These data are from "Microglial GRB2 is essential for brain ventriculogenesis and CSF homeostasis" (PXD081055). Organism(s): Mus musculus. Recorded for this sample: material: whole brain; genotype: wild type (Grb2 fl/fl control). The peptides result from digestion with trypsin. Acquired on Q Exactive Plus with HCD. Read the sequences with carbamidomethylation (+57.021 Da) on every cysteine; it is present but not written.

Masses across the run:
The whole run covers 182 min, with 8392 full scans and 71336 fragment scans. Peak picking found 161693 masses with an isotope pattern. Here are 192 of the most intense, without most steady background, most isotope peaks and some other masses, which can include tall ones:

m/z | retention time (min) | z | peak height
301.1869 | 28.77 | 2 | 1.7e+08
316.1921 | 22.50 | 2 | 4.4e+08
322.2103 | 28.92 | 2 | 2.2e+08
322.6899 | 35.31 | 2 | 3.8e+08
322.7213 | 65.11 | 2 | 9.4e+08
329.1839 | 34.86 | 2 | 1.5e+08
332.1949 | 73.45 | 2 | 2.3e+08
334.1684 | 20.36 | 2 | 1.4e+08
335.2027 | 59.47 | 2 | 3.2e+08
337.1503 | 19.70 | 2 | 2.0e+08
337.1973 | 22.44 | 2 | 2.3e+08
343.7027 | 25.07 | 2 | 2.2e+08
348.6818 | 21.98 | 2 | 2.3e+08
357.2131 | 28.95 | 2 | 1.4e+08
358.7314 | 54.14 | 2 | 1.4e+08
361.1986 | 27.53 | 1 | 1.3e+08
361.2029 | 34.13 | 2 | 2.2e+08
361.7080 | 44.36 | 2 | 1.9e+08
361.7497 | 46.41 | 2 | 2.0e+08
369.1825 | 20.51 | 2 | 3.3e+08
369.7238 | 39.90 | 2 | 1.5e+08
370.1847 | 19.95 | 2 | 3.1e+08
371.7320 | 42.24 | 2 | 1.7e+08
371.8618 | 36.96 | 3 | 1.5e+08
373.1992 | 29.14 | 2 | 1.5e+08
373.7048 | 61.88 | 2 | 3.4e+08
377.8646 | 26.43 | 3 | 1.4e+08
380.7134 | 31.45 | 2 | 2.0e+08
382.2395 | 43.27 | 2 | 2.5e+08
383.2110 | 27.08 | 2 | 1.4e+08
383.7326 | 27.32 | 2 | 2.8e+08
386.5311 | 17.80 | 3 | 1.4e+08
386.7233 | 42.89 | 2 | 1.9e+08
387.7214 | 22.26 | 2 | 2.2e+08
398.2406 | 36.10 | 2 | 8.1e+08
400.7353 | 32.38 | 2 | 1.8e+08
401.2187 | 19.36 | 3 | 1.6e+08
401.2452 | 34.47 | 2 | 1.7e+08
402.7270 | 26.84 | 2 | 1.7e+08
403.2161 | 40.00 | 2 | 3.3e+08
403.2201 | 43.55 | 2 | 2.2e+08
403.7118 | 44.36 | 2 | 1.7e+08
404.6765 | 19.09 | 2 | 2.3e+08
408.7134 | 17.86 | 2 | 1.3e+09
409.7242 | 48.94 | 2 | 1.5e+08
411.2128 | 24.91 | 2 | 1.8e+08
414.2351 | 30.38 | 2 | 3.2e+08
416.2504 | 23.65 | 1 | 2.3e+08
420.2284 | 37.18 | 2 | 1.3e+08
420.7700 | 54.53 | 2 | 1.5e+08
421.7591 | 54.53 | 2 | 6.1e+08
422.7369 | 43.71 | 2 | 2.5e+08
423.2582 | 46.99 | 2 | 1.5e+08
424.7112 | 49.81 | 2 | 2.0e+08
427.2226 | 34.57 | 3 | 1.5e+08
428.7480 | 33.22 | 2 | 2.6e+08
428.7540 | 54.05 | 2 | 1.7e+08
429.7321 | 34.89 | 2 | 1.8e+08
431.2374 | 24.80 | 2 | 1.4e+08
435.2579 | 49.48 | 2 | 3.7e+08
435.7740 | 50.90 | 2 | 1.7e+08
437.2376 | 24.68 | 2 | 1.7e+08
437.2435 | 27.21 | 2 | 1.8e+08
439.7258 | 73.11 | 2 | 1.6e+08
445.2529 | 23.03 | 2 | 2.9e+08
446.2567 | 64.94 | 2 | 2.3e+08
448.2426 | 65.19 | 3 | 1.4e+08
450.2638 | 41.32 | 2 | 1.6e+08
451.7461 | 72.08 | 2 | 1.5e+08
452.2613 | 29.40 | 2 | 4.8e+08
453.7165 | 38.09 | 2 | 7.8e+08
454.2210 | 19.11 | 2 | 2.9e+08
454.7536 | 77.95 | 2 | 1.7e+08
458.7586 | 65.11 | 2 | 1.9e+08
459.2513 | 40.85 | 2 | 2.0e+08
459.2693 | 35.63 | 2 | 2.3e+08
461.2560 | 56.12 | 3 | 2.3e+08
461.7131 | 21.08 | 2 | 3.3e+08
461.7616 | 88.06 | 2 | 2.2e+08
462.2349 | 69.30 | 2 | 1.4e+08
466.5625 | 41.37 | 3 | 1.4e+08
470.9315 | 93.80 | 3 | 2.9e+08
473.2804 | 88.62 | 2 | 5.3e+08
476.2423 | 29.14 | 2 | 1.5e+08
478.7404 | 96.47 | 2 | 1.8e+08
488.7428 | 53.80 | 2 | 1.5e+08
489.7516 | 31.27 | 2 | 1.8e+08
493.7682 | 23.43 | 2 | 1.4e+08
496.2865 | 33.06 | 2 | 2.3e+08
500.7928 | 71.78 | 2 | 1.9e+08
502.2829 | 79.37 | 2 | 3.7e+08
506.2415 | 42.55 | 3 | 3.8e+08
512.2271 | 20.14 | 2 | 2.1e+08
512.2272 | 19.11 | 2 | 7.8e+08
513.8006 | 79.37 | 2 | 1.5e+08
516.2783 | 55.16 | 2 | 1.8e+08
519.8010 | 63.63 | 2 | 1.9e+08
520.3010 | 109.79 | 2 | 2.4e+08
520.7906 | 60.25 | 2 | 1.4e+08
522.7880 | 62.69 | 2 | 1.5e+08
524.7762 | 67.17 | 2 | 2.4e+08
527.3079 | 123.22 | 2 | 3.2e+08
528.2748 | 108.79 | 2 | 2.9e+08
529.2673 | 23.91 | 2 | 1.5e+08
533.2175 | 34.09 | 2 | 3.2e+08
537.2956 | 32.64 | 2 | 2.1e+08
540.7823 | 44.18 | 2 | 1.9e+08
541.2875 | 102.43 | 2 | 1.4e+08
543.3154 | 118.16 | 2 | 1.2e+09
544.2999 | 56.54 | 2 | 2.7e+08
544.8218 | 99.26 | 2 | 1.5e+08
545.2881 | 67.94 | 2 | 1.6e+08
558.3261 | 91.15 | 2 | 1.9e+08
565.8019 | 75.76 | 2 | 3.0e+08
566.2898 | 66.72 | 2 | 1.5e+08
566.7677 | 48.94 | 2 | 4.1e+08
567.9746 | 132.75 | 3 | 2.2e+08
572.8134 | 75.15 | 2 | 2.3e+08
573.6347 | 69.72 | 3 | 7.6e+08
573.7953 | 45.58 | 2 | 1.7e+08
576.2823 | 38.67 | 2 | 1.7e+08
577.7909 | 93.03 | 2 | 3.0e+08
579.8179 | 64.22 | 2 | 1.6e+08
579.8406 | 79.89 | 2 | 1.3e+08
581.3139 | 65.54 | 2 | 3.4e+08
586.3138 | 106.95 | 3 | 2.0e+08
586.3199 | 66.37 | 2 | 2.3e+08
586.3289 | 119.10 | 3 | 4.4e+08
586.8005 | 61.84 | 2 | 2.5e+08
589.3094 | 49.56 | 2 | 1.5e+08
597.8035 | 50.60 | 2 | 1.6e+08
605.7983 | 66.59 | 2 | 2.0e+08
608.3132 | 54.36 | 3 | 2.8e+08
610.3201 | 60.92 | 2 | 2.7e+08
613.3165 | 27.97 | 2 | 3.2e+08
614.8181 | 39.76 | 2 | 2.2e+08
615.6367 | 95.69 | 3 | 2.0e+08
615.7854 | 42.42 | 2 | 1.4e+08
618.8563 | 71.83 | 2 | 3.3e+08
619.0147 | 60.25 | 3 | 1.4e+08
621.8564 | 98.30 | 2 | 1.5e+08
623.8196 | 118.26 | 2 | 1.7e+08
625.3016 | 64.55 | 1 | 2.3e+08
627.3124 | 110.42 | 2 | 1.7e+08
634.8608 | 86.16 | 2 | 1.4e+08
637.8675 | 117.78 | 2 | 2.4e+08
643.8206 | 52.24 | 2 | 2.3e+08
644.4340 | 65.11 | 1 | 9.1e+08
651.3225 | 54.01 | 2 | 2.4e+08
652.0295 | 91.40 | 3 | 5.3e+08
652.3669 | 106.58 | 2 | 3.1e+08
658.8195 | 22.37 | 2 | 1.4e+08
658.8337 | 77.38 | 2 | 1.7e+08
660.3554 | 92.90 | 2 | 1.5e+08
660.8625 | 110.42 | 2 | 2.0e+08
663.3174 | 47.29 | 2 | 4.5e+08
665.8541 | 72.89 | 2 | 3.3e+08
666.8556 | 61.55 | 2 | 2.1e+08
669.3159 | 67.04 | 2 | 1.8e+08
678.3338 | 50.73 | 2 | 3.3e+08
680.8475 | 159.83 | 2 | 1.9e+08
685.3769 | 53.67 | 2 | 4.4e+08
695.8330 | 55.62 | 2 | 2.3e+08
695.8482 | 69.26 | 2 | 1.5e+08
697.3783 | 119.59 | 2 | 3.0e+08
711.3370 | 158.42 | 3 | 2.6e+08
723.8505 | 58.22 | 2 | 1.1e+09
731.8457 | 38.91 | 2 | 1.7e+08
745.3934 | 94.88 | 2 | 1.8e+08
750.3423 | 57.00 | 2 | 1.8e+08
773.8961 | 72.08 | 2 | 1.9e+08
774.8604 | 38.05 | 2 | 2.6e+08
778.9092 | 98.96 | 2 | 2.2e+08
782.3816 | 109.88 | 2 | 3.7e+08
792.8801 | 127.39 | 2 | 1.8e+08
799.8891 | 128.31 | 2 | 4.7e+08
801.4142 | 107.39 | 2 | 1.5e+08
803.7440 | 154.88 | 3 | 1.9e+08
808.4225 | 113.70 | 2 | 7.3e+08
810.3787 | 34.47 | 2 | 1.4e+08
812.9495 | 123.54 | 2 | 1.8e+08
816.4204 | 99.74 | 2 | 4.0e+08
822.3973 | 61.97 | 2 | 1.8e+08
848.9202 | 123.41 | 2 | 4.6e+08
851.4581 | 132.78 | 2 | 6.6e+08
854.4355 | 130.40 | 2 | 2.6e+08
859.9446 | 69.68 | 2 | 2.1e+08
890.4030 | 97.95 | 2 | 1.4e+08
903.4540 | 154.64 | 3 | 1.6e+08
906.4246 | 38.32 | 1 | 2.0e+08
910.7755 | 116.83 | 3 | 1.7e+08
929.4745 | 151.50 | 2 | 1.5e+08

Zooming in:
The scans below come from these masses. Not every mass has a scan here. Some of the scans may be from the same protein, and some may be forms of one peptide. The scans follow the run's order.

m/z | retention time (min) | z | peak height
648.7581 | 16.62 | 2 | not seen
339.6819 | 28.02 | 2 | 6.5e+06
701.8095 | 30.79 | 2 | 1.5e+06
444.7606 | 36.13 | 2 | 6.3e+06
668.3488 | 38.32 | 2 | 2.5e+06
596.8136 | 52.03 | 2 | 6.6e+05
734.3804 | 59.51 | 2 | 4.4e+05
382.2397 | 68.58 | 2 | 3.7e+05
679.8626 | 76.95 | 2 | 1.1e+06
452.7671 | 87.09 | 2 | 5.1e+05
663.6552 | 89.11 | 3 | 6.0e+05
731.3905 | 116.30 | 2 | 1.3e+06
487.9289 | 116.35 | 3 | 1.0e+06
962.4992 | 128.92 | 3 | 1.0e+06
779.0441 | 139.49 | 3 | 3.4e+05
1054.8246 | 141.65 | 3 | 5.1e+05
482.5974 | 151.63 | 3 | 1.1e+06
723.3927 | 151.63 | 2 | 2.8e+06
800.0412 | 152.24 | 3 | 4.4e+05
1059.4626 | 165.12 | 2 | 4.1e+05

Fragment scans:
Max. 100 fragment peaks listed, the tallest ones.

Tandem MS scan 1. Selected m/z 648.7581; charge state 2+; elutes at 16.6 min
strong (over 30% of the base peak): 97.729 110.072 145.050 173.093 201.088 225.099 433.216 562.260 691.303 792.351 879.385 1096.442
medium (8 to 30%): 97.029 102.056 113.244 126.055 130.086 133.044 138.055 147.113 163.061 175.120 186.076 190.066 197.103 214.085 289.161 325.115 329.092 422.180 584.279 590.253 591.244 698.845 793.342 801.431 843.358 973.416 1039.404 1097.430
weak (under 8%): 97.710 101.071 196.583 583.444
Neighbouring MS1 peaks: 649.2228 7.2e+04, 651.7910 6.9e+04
Possible sequences:
1. AEGCSTEEGSGGR 0.99
Source protein: Cleavage and polyadenylation specificity factor subunit 1 (Cpsf1, Q9EPU4)
Peak identities: 102.056: E immonium, 133.044: C(cam) immonium, 173.093: a2, 175.120: y1, 201.088: b2, 289.161: y3, 433.216: y5, 562.260: y6, 691.303: y7, 792.351: y8, 879.385: y9, 1039.404: y10, 1096.442: y11

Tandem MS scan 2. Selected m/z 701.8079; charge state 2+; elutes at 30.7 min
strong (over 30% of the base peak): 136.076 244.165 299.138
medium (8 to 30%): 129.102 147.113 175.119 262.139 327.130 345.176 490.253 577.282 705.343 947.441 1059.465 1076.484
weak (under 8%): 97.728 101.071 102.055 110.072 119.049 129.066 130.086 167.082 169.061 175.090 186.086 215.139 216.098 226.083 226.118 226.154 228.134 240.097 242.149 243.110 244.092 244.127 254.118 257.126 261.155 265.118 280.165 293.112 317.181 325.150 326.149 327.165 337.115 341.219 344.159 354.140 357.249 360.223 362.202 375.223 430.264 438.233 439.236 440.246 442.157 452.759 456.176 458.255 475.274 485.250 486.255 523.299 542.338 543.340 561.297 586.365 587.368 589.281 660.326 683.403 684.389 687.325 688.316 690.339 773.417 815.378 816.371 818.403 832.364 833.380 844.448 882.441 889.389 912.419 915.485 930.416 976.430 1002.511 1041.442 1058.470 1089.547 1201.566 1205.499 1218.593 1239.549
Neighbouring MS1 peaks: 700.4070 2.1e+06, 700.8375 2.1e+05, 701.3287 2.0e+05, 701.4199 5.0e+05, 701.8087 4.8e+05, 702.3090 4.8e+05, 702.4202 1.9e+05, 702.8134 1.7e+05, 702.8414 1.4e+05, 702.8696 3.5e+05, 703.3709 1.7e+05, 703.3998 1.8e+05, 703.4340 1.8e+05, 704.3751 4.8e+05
Possible sequences:
1. YYENQQSDLDK 0.99
Source protein: NADP-dependent malic enzyme, mitochondrial (Me3, Q8BMF3)
Peak identities: 101.071: Q immonium, 102.055: E immonium, 129.102: y1-H2O, 130.086: y1-NH3, 136.076: Y immonium, 147.113: y1, 216.098: int QS, 226.083: int EN-H2O, 243.110: int NQ, 244.092: int EN, 244.127: y2-H2O, 257.126: int QQ, 262.139: y2, 265.118: int YE-CO, 293.112: int YE, 299.138: a2, 327.130: b2, 375.223: y3, 456.176: b3, 490.253: y4, 577.282: y5, 687.325: y6-H2O, 688.316: y6-NH3, 705.343: y6, 816.371: y7-NH3, 930.416: y8-NH3, 947.441: y8, 1058.470: y9-H2O, 1059.465: y9-NH3, 1076.484: y9, 1239.549: y10

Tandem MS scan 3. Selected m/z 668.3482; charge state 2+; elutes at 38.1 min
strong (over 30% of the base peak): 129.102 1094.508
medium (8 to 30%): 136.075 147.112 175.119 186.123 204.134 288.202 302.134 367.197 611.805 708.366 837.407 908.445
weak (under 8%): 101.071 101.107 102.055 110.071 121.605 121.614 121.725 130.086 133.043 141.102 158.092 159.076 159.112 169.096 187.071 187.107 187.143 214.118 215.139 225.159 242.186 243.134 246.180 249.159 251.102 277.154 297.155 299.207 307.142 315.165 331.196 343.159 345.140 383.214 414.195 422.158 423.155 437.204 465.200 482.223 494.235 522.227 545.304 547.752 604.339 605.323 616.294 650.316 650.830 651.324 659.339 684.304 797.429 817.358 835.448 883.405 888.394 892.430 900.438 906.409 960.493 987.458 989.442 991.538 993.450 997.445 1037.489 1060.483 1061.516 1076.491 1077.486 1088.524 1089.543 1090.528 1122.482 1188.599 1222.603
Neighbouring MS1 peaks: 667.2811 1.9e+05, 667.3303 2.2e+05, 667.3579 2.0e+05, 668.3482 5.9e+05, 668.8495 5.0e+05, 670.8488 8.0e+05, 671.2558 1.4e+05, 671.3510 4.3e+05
Possible sequences:
1. LKGEAEYQEIR 0.99
Source protein: Nectin-1 (Nectin1, Q9JKF6)
Peak identities: 101.071: Q immonium, 101.107: K immonium, 102.055: E immonium, 136.075: Y immonium, 158.092: y1-NH3, 175.119: y1, 225.159: b2-NH3, 242.186: b2, 288.202: y2, 297.155: int KGE-H2O, 299.207: b3, 315.165: int KGE, 545.304: y4, 547.752: y9(2+), 611.805: y10(2+), 659.339: precursor-H2O(2+), 708.366: y5, 837.407: y6, 908.445: y7, 1037.489: y8, 1076.491: y9-H2O, 1077.486: y9-NH3, 1094.508: y9, 1222.603: y10
Another precursor seems to contribute: NVESGEDELTSR [z=2] - 214.118: b2, 343.159: b3, 605.323: y5, 906.409: y8, 993.450: y9, 1122.482: y10

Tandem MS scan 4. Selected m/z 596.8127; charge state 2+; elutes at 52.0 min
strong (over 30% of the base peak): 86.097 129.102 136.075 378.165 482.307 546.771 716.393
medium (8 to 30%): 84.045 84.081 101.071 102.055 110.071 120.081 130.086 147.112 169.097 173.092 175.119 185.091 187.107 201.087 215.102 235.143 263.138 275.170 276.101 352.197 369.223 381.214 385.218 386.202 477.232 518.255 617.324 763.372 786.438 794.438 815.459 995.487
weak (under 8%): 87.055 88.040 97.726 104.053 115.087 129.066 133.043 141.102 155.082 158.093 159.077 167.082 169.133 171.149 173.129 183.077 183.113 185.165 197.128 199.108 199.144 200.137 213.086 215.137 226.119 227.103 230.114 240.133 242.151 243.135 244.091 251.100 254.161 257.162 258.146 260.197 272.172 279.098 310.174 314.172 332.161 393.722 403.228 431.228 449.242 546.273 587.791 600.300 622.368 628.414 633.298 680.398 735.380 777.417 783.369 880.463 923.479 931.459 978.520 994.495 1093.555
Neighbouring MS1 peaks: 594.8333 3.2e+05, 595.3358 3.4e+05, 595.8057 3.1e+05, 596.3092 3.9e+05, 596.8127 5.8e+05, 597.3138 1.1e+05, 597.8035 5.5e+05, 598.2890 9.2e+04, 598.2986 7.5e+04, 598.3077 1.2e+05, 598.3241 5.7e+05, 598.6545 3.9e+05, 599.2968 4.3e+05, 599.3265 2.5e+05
Possible sequences:
1. VDYVVVDQQK 0.99
Source protein: GRB2-associated-binding protein 1 (Gab1, Q9QYY0)
Peak identities: 84.045: Q-NH3 immonium, 84.081: K-NH3 immonium, 88.040: D immonium, 101.071: Q immonium, 129.102: y1-H2O, 130.086: y1-NH3, 136.075: Y immonium, 147.112: y1, 187.107: a2, 215.102: b2, 257.162: y2-H2O, 258.146: y2-NH3, 275.170: y2, 314.172: int VVD, 378.165: b3, 385.218: y3-H2O, 386.202: y3-NH3, 403.228: y3, 477.232: b4, 518.255: y4, 600.300: y5-NH3, 617.324: y5, 716.393: y6, 815.459: y7, 978.520: y8, 1093.555: y9
Another precursor seems to contribute: EAAENSLVAYK [z=2] - 201.087: b2, 310.174: y2, 381.214: y3, 680.398: y6, 794.438: y7, 923.479: y8

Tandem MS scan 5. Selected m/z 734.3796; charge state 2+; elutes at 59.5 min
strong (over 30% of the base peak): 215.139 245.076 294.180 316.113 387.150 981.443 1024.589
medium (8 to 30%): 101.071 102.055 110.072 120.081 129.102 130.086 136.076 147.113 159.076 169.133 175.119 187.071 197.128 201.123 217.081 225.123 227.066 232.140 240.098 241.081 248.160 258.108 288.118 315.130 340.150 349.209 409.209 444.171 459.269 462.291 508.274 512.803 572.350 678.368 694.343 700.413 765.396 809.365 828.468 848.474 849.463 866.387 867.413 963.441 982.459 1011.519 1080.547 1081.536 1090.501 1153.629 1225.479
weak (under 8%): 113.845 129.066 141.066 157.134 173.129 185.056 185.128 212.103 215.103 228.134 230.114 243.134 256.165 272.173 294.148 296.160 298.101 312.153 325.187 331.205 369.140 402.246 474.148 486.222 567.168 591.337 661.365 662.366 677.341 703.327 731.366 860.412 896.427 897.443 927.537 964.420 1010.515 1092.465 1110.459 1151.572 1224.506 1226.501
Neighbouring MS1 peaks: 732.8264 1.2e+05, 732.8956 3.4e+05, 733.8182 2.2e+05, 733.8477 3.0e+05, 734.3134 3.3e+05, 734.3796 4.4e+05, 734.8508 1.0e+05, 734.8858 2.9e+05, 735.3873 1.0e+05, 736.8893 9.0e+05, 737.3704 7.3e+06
Possible sequences:
1. GEQEPVQQLGAVGR 0.99
Source protein: Immunoglobulin superfamily member 1 (Igsf1, Q7TQA1)
Peak identities: 101.071: Q immonium, 102.055: E immonium, 159.076: a2, 175.119: y1, 187.071: b2, 228.134: int GAV, 232.140: y2, 298.101: b3-NH3, 315.130: b3, 325.187: int PVQ, 331.205: y3, 369.140: int EQE-H2O, 387.150: int EQE, 402.246: y4, 444.171: b4, 459.269: y5, 512.803: y10(2+), 572.350: y6, 700.413: y7, 828.468: y8, 927.537: y9, 1024.589: y10, 1153.629: y11

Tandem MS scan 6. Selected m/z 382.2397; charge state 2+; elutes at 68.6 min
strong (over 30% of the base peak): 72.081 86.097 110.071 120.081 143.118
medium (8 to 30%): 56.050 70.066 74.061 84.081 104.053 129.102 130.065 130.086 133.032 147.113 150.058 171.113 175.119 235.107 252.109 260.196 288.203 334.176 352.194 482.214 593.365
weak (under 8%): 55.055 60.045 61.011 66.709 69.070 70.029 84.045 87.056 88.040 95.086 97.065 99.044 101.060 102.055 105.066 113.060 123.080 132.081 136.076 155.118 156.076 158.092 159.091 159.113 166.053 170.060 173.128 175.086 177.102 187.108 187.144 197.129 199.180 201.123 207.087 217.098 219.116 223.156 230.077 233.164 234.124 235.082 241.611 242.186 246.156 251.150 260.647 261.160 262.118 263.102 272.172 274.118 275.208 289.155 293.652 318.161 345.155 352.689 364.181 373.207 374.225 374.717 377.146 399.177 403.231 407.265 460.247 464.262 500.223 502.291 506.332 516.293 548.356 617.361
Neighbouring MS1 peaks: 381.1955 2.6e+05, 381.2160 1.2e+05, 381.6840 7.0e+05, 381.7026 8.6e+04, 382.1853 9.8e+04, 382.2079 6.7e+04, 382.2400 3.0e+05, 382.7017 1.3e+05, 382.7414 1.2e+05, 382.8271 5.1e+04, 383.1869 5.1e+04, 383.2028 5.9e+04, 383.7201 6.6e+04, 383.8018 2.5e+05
Possible sequences:
1. AVSVFLK 0.85
2. GISVFLK 0.10
More than one sequence is compatible with the scan.
Source protein: Proton-coupled zinc antiporter SLC30A9, mitochondrial (Slc30a9, Q5IRJ6)
Peak identities for the leading candidate: 60.045: S immonium, 72.081: V immonium, 84.081: K-NH3 immonium, 86.097: L/I immonium, 120.081: F immonium, 129.102: y1-H2O, 130.086: y1-NH3, 143.118: a2, 147.113: y1, 171.113: b2, 242.186: y2-H2O, 260.196: y2, 334.176: int SVF, 407.265: y3, 506.332: y4, 593.365: y5, 617.361: b6

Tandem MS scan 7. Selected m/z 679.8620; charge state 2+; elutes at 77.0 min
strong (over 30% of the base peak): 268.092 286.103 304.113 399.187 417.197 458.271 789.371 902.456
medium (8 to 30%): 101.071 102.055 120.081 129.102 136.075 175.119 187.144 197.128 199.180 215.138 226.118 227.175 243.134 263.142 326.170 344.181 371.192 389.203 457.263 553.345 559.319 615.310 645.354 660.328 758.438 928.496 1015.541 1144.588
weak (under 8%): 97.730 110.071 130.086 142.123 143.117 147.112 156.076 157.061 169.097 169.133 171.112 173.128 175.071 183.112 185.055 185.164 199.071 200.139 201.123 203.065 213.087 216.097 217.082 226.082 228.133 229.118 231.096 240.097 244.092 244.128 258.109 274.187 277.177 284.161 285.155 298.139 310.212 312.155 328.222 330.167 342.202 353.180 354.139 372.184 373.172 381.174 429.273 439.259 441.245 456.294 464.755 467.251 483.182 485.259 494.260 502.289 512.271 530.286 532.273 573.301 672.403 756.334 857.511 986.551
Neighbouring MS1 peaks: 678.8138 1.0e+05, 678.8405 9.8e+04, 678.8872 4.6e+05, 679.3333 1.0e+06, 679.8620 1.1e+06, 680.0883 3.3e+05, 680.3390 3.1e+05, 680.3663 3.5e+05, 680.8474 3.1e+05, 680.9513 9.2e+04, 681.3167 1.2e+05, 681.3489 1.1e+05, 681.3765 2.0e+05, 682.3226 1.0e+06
Possible sequences:
1. LTELLESDPSVR 0.99
Source protein: Proton-coupled zinc antiporter SLC30A9, mitochondrial (Slc30a9, Q5IRJ6)
Peak identities: 102.055: E immonium, 175.119: y1, 187.144: a2, 197.128: b2-H2O, 215.138: b2, 274.187: y2, 284.161: int PSV, 312.155: int LES-H2O, 326.170: b3-H2O, 330.167: int LES, 344.181: b3, 399.187: int DPSV, 429.273: a4, 439.259: b4-H2O, 441.245: y4-NH3, 457.263: b4, 458.271: y4, 485.259: int ELLE, 573.301: y5, 660.328: y6, 789.371: y7, 902.456: y8, 1015.541: y9, 1144.588: y10

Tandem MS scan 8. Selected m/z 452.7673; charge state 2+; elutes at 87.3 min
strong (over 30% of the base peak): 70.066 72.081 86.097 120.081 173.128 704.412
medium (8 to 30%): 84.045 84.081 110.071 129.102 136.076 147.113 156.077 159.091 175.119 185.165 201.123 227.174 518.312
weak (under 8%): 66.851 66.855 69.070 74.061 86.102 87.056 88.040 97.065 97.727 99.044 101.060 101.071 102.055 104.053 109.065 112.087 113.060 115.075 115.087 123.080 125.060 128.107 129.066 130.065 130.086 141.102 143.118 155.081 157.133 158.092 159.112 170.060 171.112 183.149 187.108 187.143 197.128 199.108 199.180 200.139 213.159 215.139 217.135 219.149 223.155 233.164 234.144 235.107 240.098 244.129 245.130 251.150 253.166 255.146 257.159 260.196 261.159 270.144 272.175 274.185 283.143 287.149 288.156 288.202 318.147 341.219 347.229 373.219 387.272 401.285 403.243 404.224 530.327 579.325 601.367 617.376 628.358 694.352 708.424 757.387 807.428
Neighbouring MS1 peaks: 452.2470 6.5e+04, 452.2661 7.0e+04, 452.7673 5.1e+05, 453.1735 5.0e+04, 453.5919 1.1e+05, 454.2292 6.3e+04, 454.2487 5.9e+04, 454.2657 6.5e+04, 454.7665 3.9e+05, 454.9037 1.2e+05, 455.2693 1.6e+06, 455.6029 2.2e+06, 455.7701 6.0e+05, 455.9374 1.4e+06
Possible sequences:
1. SLSVMLVR 0.99
Source protein: Complement C1q tumor necrosis factor-related protein 4 (C1qtnf4, Q8R066)
Peak identities: 72.081: V immonium, 86.097: L/I immonium, 104.053: M immonium, 112.087: R-NH3 immonium, 158.092: y1-NH3, 159.112: int SV-CO, 173.128: a2, 175.119: y1, 185.165: int LV-CO, 187.108: int SV, 201.123: b2, 213.159: int LV, 217.135: int ML-CO, 245.130: int ML, 257.159: y2-NH3, 270.144: b3-H2O, 274.185: y2, 288.156: b3, 318.147: int SVM, 387.272: y3, 518.312: y4, 617.376: y5, 704.412: y6

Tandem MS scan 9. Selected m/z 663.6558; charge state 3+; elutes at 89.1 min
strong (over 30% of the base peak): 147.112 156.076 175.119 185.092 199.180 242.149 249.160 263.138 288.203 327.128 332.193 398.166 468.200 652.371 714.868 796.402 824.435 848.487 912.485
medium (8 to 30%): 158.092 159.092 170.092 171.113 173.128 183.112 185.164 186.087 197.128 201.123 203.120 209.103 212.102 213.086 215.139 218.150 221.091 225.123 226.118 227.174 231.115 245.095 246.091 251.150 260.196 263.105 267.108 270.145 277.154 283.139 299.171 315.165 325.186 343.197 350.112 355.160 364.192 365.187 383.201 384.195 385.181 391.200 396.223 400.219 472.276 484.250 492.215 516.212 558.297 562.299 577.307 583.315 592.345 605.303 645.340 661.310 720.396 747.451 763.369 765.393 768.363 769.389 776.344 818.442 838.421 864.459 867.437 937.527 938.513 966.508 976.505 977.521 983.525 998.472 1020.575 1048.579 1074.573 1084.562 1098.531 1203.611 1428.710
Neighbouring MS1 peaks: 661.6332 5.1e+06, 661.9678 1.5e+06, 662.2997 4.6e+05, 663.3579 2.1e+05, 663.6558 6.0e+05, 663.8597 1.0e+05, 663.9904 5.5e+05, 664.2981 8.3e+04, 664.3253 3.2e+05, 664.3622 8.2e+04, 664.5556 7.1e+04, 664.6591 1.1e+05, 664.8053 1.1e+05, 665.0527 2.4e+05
Possible sequences:
1. DPNAYPQEHLYVMVNAK 0.99
Source protein: Methylosome subunit pICln (Icln, P97506)
Peak identities: 147.112: y1, 185.092: a2, 201.123: y2-NH3, 213.086: b2, 218.150: y2, 283.139: int PNA, 315.165: y3-NH3, 327.128: b3, 332.193: y3, 355.160: int PQE, 398.166: b4, 492.215: int PQEH, 562.299: y5, 605.303: int PQEHL, 714.868: y12(2+), 768.363: int PQEHLY, 796.402: y13(2+), 824.435: y7, 937.527: y8, 1074.573: y9, 1203.611: y10, 1428.710: y12

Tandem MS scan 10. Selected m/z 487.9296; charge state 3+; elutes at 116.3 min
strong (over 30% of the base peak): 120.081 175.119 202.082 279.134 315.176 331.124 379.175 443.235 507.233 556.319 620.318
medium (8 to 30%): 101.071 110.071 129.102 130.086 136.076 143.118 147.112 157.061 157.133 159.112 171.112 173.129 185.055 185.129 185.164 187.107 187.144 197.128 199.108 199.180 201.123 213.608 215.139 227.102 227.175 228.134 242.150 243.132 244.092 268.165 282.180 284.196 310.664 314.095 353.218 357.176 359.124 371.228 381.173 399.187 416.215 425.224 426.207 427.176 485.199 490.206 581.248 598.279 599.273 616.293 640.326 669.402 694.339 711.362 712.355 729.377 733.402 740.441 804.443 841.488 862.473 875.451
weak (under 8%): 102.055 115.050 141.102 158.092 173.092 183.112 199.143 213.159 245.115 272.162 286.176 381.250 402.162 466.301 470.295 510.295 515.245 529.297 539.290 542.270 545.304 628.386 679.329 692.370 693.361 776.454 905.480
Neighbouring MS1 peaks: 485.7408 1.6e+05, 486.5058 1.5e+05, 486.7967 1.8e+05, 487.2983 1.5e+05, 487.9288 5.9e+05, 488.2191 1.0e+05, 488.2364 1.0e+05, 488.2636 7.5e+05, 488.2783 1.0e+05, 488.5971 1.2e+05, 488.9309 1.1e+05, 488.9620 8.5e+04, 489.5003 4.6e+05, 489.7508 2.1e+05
Possible sequences:
1. SNEILTAIIQGM[+15.9949]R 0.99
Source protein: Importin subunit beta-1 (Kpnb1, P70168)
Peak identities: 101.071: Q immonium, 102.055: E immonium, 158.092: y1-NH3, 175.119: y1, 185.055: b2-NH3, 202.082: b2, 268.165: int LTA-H2O, 286.176: int LTA, 310.664: y5(2+), 314.095: b3-NH3, 315.176: y3-CH4SO, 331.124: b3, 357.176: int NEI, 379.175: y3, 443.235: y4-CH4SO, 490.206: y4-NH3, 507.233: y4, 556.319: y5-CH4SO, 620.318: y5, 640.326: b6-H2O, 669.402: y6-CH4SO, 711.362: b7-H2O, 712.355: b7-NH3, 729.377: b7, 733.402: y6, 740.441: y7-CH4SO, 804.443: y7, 841.488: y8-CH4SO, 905.480: y8

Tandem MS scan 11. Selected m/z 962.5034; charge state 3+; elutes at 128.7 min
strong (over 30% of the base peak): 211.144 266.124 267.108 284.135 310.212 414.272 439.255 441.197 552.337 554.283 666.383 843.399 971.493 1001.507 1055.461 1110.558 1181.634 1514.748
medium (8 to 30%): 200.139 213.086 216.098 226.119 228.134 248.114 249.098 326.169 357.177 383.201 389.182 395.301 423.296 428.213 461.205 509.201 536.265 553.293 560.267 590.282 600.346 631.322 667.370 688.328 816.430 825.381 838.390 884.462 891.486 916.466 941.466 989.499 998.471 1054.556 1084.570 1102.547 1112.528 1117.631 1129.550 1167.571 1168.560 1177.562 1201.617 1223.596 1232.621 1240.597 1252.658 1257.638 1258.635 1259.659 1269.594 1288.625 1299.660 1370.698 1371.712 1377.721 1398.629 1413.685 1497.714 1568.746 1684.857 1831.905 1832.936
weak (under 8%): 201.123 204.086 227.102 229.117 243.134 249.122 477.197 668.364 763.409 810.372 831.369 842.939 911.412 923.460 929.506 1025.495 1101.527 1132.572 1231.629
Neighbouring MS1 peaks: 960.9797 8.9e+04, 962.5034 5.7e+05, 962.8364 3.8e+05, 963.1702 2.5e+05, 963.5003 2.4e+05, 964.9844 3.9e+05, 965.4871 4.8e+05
Possible sequences:
1. IPVIENPQYFGITNSQLKPDTFVQH 0.99
Source protein: BDNF/NT-3 growth factors receptor (Ntrk2, P15209)
Peak identities: 200.139: int VQ-CO, 211.144: b2, 213.086: int PD, 216.098: int TN, 226.119: int PQ, 228.134: int VQ, 243.134: int IE, 249.122: int TF, 266.124: y2-H2O, 267.108: y2-NH3, 284.135: y2, 310.212: b3, 357.177: int IEN, 383.201: y3, 389.182: int PQY, 395.301: a4, 423.296: b4, 439.255: int PVIE, 552.337: b5, 553.293: int PVIEN, 560.267: int PDTFV, 631.322: y5, 666.383: b6, 688.328: int PDTFVQ, 825.381: y7-H2O, 842.939: y15(2+), 843.399: y7, 891.486: b8, 916.466: y16(2+), 971.493: y8, 989.499: y17-NH3(2+), 1054.556: b9, 1084.570: y9, 1110.558: y19(2+), 1167.571: y20(2+), 1201.617: b10, 1223.596: y21-NH3(2+), 1258.635: b11, 1288.625: y22(2+), 1299.660: y11, 1371.712: b12, 1413.685: y12, 1497.714: y13-NH3, 1514.748: y13, 1684.857: y15, 1831.905: y16

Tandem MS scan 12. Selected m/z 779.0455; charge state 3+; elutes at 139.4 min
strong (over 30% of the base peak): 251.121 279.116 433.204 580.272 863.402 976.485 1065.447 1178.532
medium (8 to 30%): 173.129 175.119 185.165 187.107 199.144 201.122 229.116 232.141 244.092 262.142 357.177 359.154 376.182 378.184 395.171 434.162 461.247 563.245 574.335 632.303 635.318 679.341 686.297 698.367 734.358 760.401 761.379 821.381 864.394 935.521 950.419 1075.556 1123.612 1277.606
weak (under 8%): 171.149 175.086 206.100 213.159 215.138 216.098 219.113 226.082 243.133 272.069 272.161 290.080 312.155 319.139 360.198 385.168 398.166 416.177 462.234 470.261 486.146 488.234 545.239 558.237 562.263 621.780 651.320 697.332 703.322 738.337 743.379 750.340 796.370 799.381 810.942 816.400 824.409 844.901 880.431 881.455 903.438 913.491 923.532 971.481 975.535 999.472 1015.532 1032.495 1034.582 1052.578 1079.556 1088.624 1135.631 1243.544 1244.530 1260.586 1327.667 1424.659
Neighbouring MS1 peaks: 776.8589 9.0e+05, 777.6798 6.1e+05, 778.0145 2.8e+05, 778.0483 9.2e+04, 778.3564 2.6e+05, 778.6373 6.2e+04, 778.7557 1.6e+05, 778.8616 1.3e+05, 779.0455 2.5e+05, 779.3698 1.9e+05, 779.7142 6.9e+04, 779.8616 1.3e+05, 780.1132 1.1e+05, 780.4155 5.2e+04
Possible sequences:
1. QPWYQLSNNEVIECITQGR 0.99
Source protein: BDNF/NT-3 growth factors receptor (Ntrk2, P15209)
Peak identities: 175.119: y1, 232.141: y2, 360.198: y3, 395.171: b3-NH3, 461.247: y4, 558.237: b4-NH3, 574.335: y5, 651.320: y11-NH3(2+), 686.297: b5-NH3, 703.322: b5, 734.358: y6, 799.381: b6-NH3, 816.400: b6, 863.402: y7, 903.438: b7, 976.485: y8, 999.472: b8-H2O, 1075.556: y9, 1243.544: b10-NH3, 1260.586: b10

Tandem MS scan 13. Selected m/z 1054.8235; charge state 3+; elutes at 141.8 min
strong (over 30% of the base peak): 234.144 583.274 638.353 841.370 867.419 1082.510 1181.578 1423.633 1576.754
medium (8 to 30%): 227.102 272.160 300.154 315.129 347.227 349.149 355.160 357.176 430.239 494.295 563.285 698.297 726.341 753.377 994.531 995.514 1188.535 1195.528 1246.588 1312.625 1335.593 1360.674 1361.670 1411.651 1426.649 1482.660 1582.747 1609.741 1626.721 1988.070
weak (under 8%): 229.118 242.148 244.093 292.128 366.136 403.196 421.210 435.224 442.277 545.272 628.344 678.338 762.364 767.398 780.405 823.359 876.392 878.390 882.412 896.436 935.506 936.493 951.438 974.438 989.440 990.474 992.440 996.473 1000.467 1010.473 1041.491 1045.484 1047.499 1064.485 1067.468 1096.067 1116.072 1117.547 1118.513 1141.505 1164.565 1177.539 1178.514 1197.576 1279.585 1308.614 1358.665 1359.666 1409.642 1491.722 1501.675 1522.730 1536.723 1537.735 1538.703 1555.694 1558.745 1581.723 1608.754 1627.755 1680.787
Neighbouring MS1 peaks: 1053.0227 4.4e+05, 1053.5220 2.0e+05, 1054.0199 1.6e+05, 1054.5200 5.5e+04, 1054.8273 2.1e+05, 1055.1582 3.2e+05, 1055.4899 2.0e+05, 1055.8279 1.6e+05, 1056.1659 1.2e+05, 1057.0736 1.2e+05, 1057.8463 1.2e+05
Possible sequences:
1. TLGYQYDPEQLDLAENMVSQNDGSFISK 0.99
Source protein: Nectin-1 (Nectin1, Q9JKF6)
Peak identities: 227.102: int PE, 229.118: int LD, 234.144: y2, 242.148: int QL, 244.093: int EN, 272.160: b3, 292.128: int YQ, 300.154: int DLA, 315.129: int AEN, 347.227: y3, 349.149: int GYQ, 355.160: int PEQ, 357.176: int QLD, 435.224: b4, 494.295: y4, 545.272: b5-H2O, 563.285: b5, 583.274: int PEQLD, 638.353: y6, 726.341: b6, 753.377: y7, 823.359: b7-H2O, 841.370: b7, 867.419: y8, 1064.485: y10-H2O, 1067.468: b9, 1082.510: y10, 1164.565: y11-NH3, 1178.514: b10-NH3, 1181.578: y11, 1195.528: b10, 1308.614: b11, 1312.625: y12, 1409.642: y13-NH3, 1423.633: b12, 1426.649: y13, 1536.723: b13, 1537.735: b13 iso1, 1555.694: y14, 1581.723: precursor(2+), 1608.754: y15-H2O, 1626.721: y15

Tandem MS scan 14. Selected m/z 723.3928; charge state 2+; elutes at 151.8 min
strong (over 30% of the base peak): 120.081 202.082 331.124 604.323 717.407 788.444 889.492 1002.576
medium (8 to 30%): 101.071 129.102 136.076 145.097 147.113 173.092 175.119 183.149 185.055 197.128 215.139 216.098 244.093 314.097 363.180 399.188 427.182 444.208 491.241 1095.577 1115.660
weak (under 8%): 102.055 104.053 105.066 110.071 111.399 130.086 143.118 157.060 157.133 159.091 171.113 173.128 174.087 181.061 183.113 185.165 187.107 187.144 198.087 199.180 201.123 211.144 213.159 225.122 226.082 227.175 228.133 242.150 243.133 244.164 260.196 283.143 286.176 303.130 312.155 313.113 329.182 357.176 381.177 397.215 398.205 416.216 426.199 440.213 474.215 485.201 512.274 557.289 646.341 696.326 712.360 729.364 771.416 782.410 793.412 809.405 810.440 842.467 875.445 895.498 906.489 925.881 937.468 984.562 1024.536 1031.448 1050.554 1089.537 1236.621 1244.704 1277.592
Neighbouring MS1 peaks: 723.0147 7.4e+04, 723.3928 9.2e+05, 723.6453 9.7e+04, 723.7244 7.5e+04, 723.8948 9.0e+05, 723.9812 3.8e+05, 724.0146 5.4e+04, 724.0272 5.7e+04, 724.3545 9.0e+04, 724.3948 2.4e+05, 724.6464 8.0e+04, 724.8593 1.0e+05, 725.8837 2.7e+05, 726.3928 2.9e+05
Relative to scan 10, this peptide measures about 16.00 Da lighter. The peaks in common include scan 10's b2, b3 and y1. Shifted by that mass: that scan's y3 to 363.180, y4 to 491.241, y5 to 604.323, y6 to 717.407, y7 to 788.444.
Possible sequences:
1. SNEILTAIIQGMR 0.99
Source protein: Importin subunit beta-1 (Kpnb1, P70168)
Peak identities: 101.071: Q immonium, 102.055: E immonium, 104.053: M immonium, 145.097: int TA-CO, 173.092: int TA, 174.087: a2, 175.119: y1, 185.055: b2-NH3, 187.144: int LT-CO, 197.128: int LT-H2O, 199.180: int IL-CO, 202.082: b2, 215.139: int LT, 216.098: int NE-CO, 225.122: int EI-H2O, 226.082: int NE-H2O, 227.175: int IL, 242.150: int IQ, 243.133: int EI, 244.093: int NE, 286.176: int LTA, 303.130: a3, 313.113: b3-H2O, 314.097: b3-NH3, 331.124: b3, 357.176: int NEI, 363.180: y3, 416.216: a4, 426.199: b4-H2O, 427.182: b4-NH3, 444.208: b4, 474.215: y4-NH3, 491.241: y4, 557.289: b5, 604.323: y5, 717.407: y6, 771.416: y7-NH3, 788.444: y7, 842.467: b8, 889.492: y8, 984.562: y9-H2O, 1002.576: y9, 1115.660: y10, 1244.704: y11

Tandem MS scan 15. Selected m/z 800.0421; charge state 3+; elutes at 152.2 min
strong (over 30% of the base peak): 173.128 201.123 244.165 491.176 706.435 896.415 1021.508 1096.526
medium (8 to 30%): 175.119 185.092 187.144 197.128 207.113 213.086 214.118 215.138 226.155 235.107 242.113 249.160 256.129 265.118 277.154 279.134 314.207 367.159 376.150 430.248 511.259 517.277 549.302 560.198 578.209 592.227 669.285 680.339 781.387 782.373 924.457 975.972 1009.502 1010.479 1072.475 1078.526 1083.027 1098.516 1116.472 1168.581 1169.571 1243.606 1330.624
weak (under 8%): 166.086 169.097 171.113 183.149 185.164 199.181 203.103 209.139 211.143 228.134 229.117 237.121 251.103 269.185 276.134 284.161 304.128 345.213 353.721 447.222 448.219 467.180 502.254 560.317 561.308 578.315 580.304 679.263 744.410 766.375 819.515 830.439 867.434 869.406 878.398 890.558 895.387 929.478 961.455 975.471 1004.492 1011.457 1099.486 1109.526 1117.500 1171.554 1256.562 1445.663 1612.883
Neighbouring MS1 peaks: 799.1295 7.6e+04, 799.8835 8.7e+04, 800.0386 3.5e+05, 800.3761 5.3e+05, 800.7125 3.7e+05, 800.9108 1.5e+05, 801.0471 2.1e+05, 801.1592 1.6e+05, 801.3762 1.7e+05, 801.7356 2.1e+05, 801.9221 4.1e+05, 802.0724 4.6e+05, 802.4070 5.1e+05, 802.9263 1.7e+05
Possible sequences:
1. SLIYTPDYDSFSLDTYSWPK 0.99
Source protein: NADP-dependent malic enzyme, mitochondrial (Me3, Q8BMF3)
Peak identities: 173.128: a2, 201.123: b2, 207.113: y3-NH3(2+), 226.155: y2-H2O, 244.165: y2, 314.207: b3, 376.150: int PDY, 430.248: y3, 467.180: int DTYS, 491.176: int PDYD, 517.277: y4, 560.317: b5-H2O, 578.209: int PDYDS, 578.315: b5, 680.339: y5, 781.387: y6, 878.398: y7-H2O, 896.415: y7, 1009.502: y8, 1078.526: y9-H2O, 1096.526: y9, 1099.486: y18(2+), 1243.606: y10, 1330.624: y11, 1445.663: y12

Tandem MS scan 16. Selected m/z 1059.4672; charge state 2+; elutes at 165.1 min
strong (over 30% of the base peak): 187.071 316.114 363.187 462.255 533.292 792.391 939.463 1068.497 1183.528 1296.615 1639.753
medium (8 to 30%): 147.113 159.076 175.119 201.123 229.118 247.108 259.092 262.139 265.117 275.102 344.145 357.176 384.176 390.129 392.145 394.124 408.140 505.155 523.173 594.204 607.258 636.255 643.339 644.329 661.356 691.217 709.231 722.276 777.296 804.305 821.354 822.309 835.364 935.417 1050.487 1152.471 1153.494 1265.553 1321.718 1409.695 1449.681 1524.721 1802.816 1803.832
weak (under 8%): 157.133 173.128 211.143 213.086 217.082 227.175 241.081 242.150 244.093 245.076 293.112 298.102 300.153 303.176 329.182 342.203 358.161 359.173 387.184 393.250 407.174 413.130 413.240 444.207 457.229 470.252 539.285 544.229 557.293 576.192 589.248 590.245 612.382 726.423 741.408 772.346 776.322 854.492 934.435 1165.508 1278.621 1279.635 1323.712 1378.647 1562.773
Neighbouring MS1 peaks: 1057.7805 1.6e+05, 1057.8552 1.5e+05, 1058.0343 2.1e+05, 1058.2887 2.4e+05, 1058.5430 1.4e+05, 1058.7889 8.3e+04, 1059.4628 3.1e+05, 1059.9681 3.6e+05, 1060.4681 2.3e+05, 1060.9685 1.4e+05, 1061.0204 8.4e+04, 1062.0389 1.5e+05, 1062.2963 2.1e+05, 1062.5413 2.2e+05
Possible sequences:
1. GEEYDDLLDEFMQAVTDK 0.99
Source protein: NADP-dependent malic enzyme, mitochondrial (Me3, Q8BMF3)
Peak identities: 147.113: y1, 159.076: a2, 173.128: int VT-CO, 187.071: b2, 201.123: int VT, 217.082: int TD, 227.175: int LL, 229.118: int DL, 241.081: int EE-H2O, 245.076: int DE, 259.092: int EE, 262.139: y2, 265.117: int EY-CO, 275.102: int EY-H2O, 293.112: int EY, 298.102: b3-H2O, 316.114: b3, 342.203: int DLL, 344.145: int DDL, 358.161: int LDE, 363.187: y3, 390.129: int EYD-H2O, 392.145: int DEF, 394.124: int YDD, 407.174: int FMQ, 408.140: int EYD, 457.229: int DDLL, 462.255: y4, 533.292: y5, 576.192: b5-H2O, 594.204: b5, 643.339: y6-H2O, 644.329: y6-NH3, 661.356: y6, 691.217: b6-H2O, 709.231: b6, 792.391: y7, 804.305: b7-H2O, 822.309: b7, 939.463: y8, 1050.487: y9-H2O, 1068.497: y9, 1165.508: y10-H2O, 1183.528: y10, 1296.615: y11, 1409.695: y12, 1524.721: y13, 1639.753: y14, 1802.816: y15, 1803.832: y15 iso1

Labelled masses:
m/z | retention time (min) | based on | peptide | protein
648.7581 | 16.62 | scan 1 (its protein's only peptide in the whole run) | AEGCSTEEGSGGR | Cpsf1 (rests on one peptide)
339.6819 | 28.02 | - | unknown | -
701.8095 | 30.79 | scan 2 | YYENQQSDLDK | Me3
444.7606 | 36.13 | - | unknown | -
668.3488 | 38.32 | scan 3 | LKGEAEYQEIR | Nectin1
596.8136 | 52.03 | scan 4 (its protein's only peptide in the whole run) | VDYVVVDQQK | Gab1 (rests on one peptide)
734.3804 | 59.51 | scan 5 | GEQEPVQQLGAVGR | Igsf1
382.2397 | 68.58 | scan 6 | AVSVFLK | Slc30a9
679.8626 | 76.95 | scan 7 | LTELLESDPSVR | Slc30a9
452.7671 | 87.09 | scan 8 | SLSVMLVR | C1qtnf4
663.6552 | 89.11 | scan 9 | DPNAYPQEHLYVMVNAK | Icln
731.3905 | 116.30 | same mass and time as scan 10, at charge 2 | SNEILTAIIQGM[+15.9949]R | Kpnb1
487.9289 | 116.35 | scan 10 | SNEILTAIIQGM[+15.9949]R | Kpnb1
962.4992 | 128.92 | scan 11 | IPVIENPQYFGITNSQLKPDTFVQH | Ntrk2
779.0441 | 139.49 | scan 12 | QPWYQLSNNEVIECITQGR | Ntrk2
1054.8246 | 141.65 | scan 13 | TLGYQYDPEQLDLAENMVSQNDGSFISK | Nectin1
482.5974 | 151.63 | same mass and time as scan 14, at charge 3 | SNEILTAIIQGMR | Kpnb1
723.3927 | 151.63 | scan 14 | SNEILTAIIQGMR | Kpnb1
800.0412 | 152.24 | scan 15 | SLIYTPDYDSFSLDTYSWPK | Me3
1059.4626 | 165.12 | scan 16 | GEEYDDLLDEFMQAVTDK | Me3

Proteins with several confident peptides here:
- Scans 2, 15 and 16: 3 peptides of NADP-dependent malic enzyme, mitochondrial (Me3, Q8BMF3). These scans cover residues 96-106, 253-270 and 577-596 of its 604 residues.
- Scans 3 and 13: 2 peptides of Nectin-1 (Nectin1, Q9JKF6). These scans cover residues 189-199 and 483-510 of its 515 residues.
- Scans 6 and 7: 2 peptides of Proton-coupled zinc antiporter SLC30A9, mitochondrial (Slc30a9, Q5IRJ6). These scans cover residues 227-233 and 461-472 of its 567 residues.
- Scans 11 and 12: 2 peptides of BDNF/NT-3 growth factors receptor (Ntrk2, P15209). These scans cover residues 507-531 and 751-769 of its 821 residues.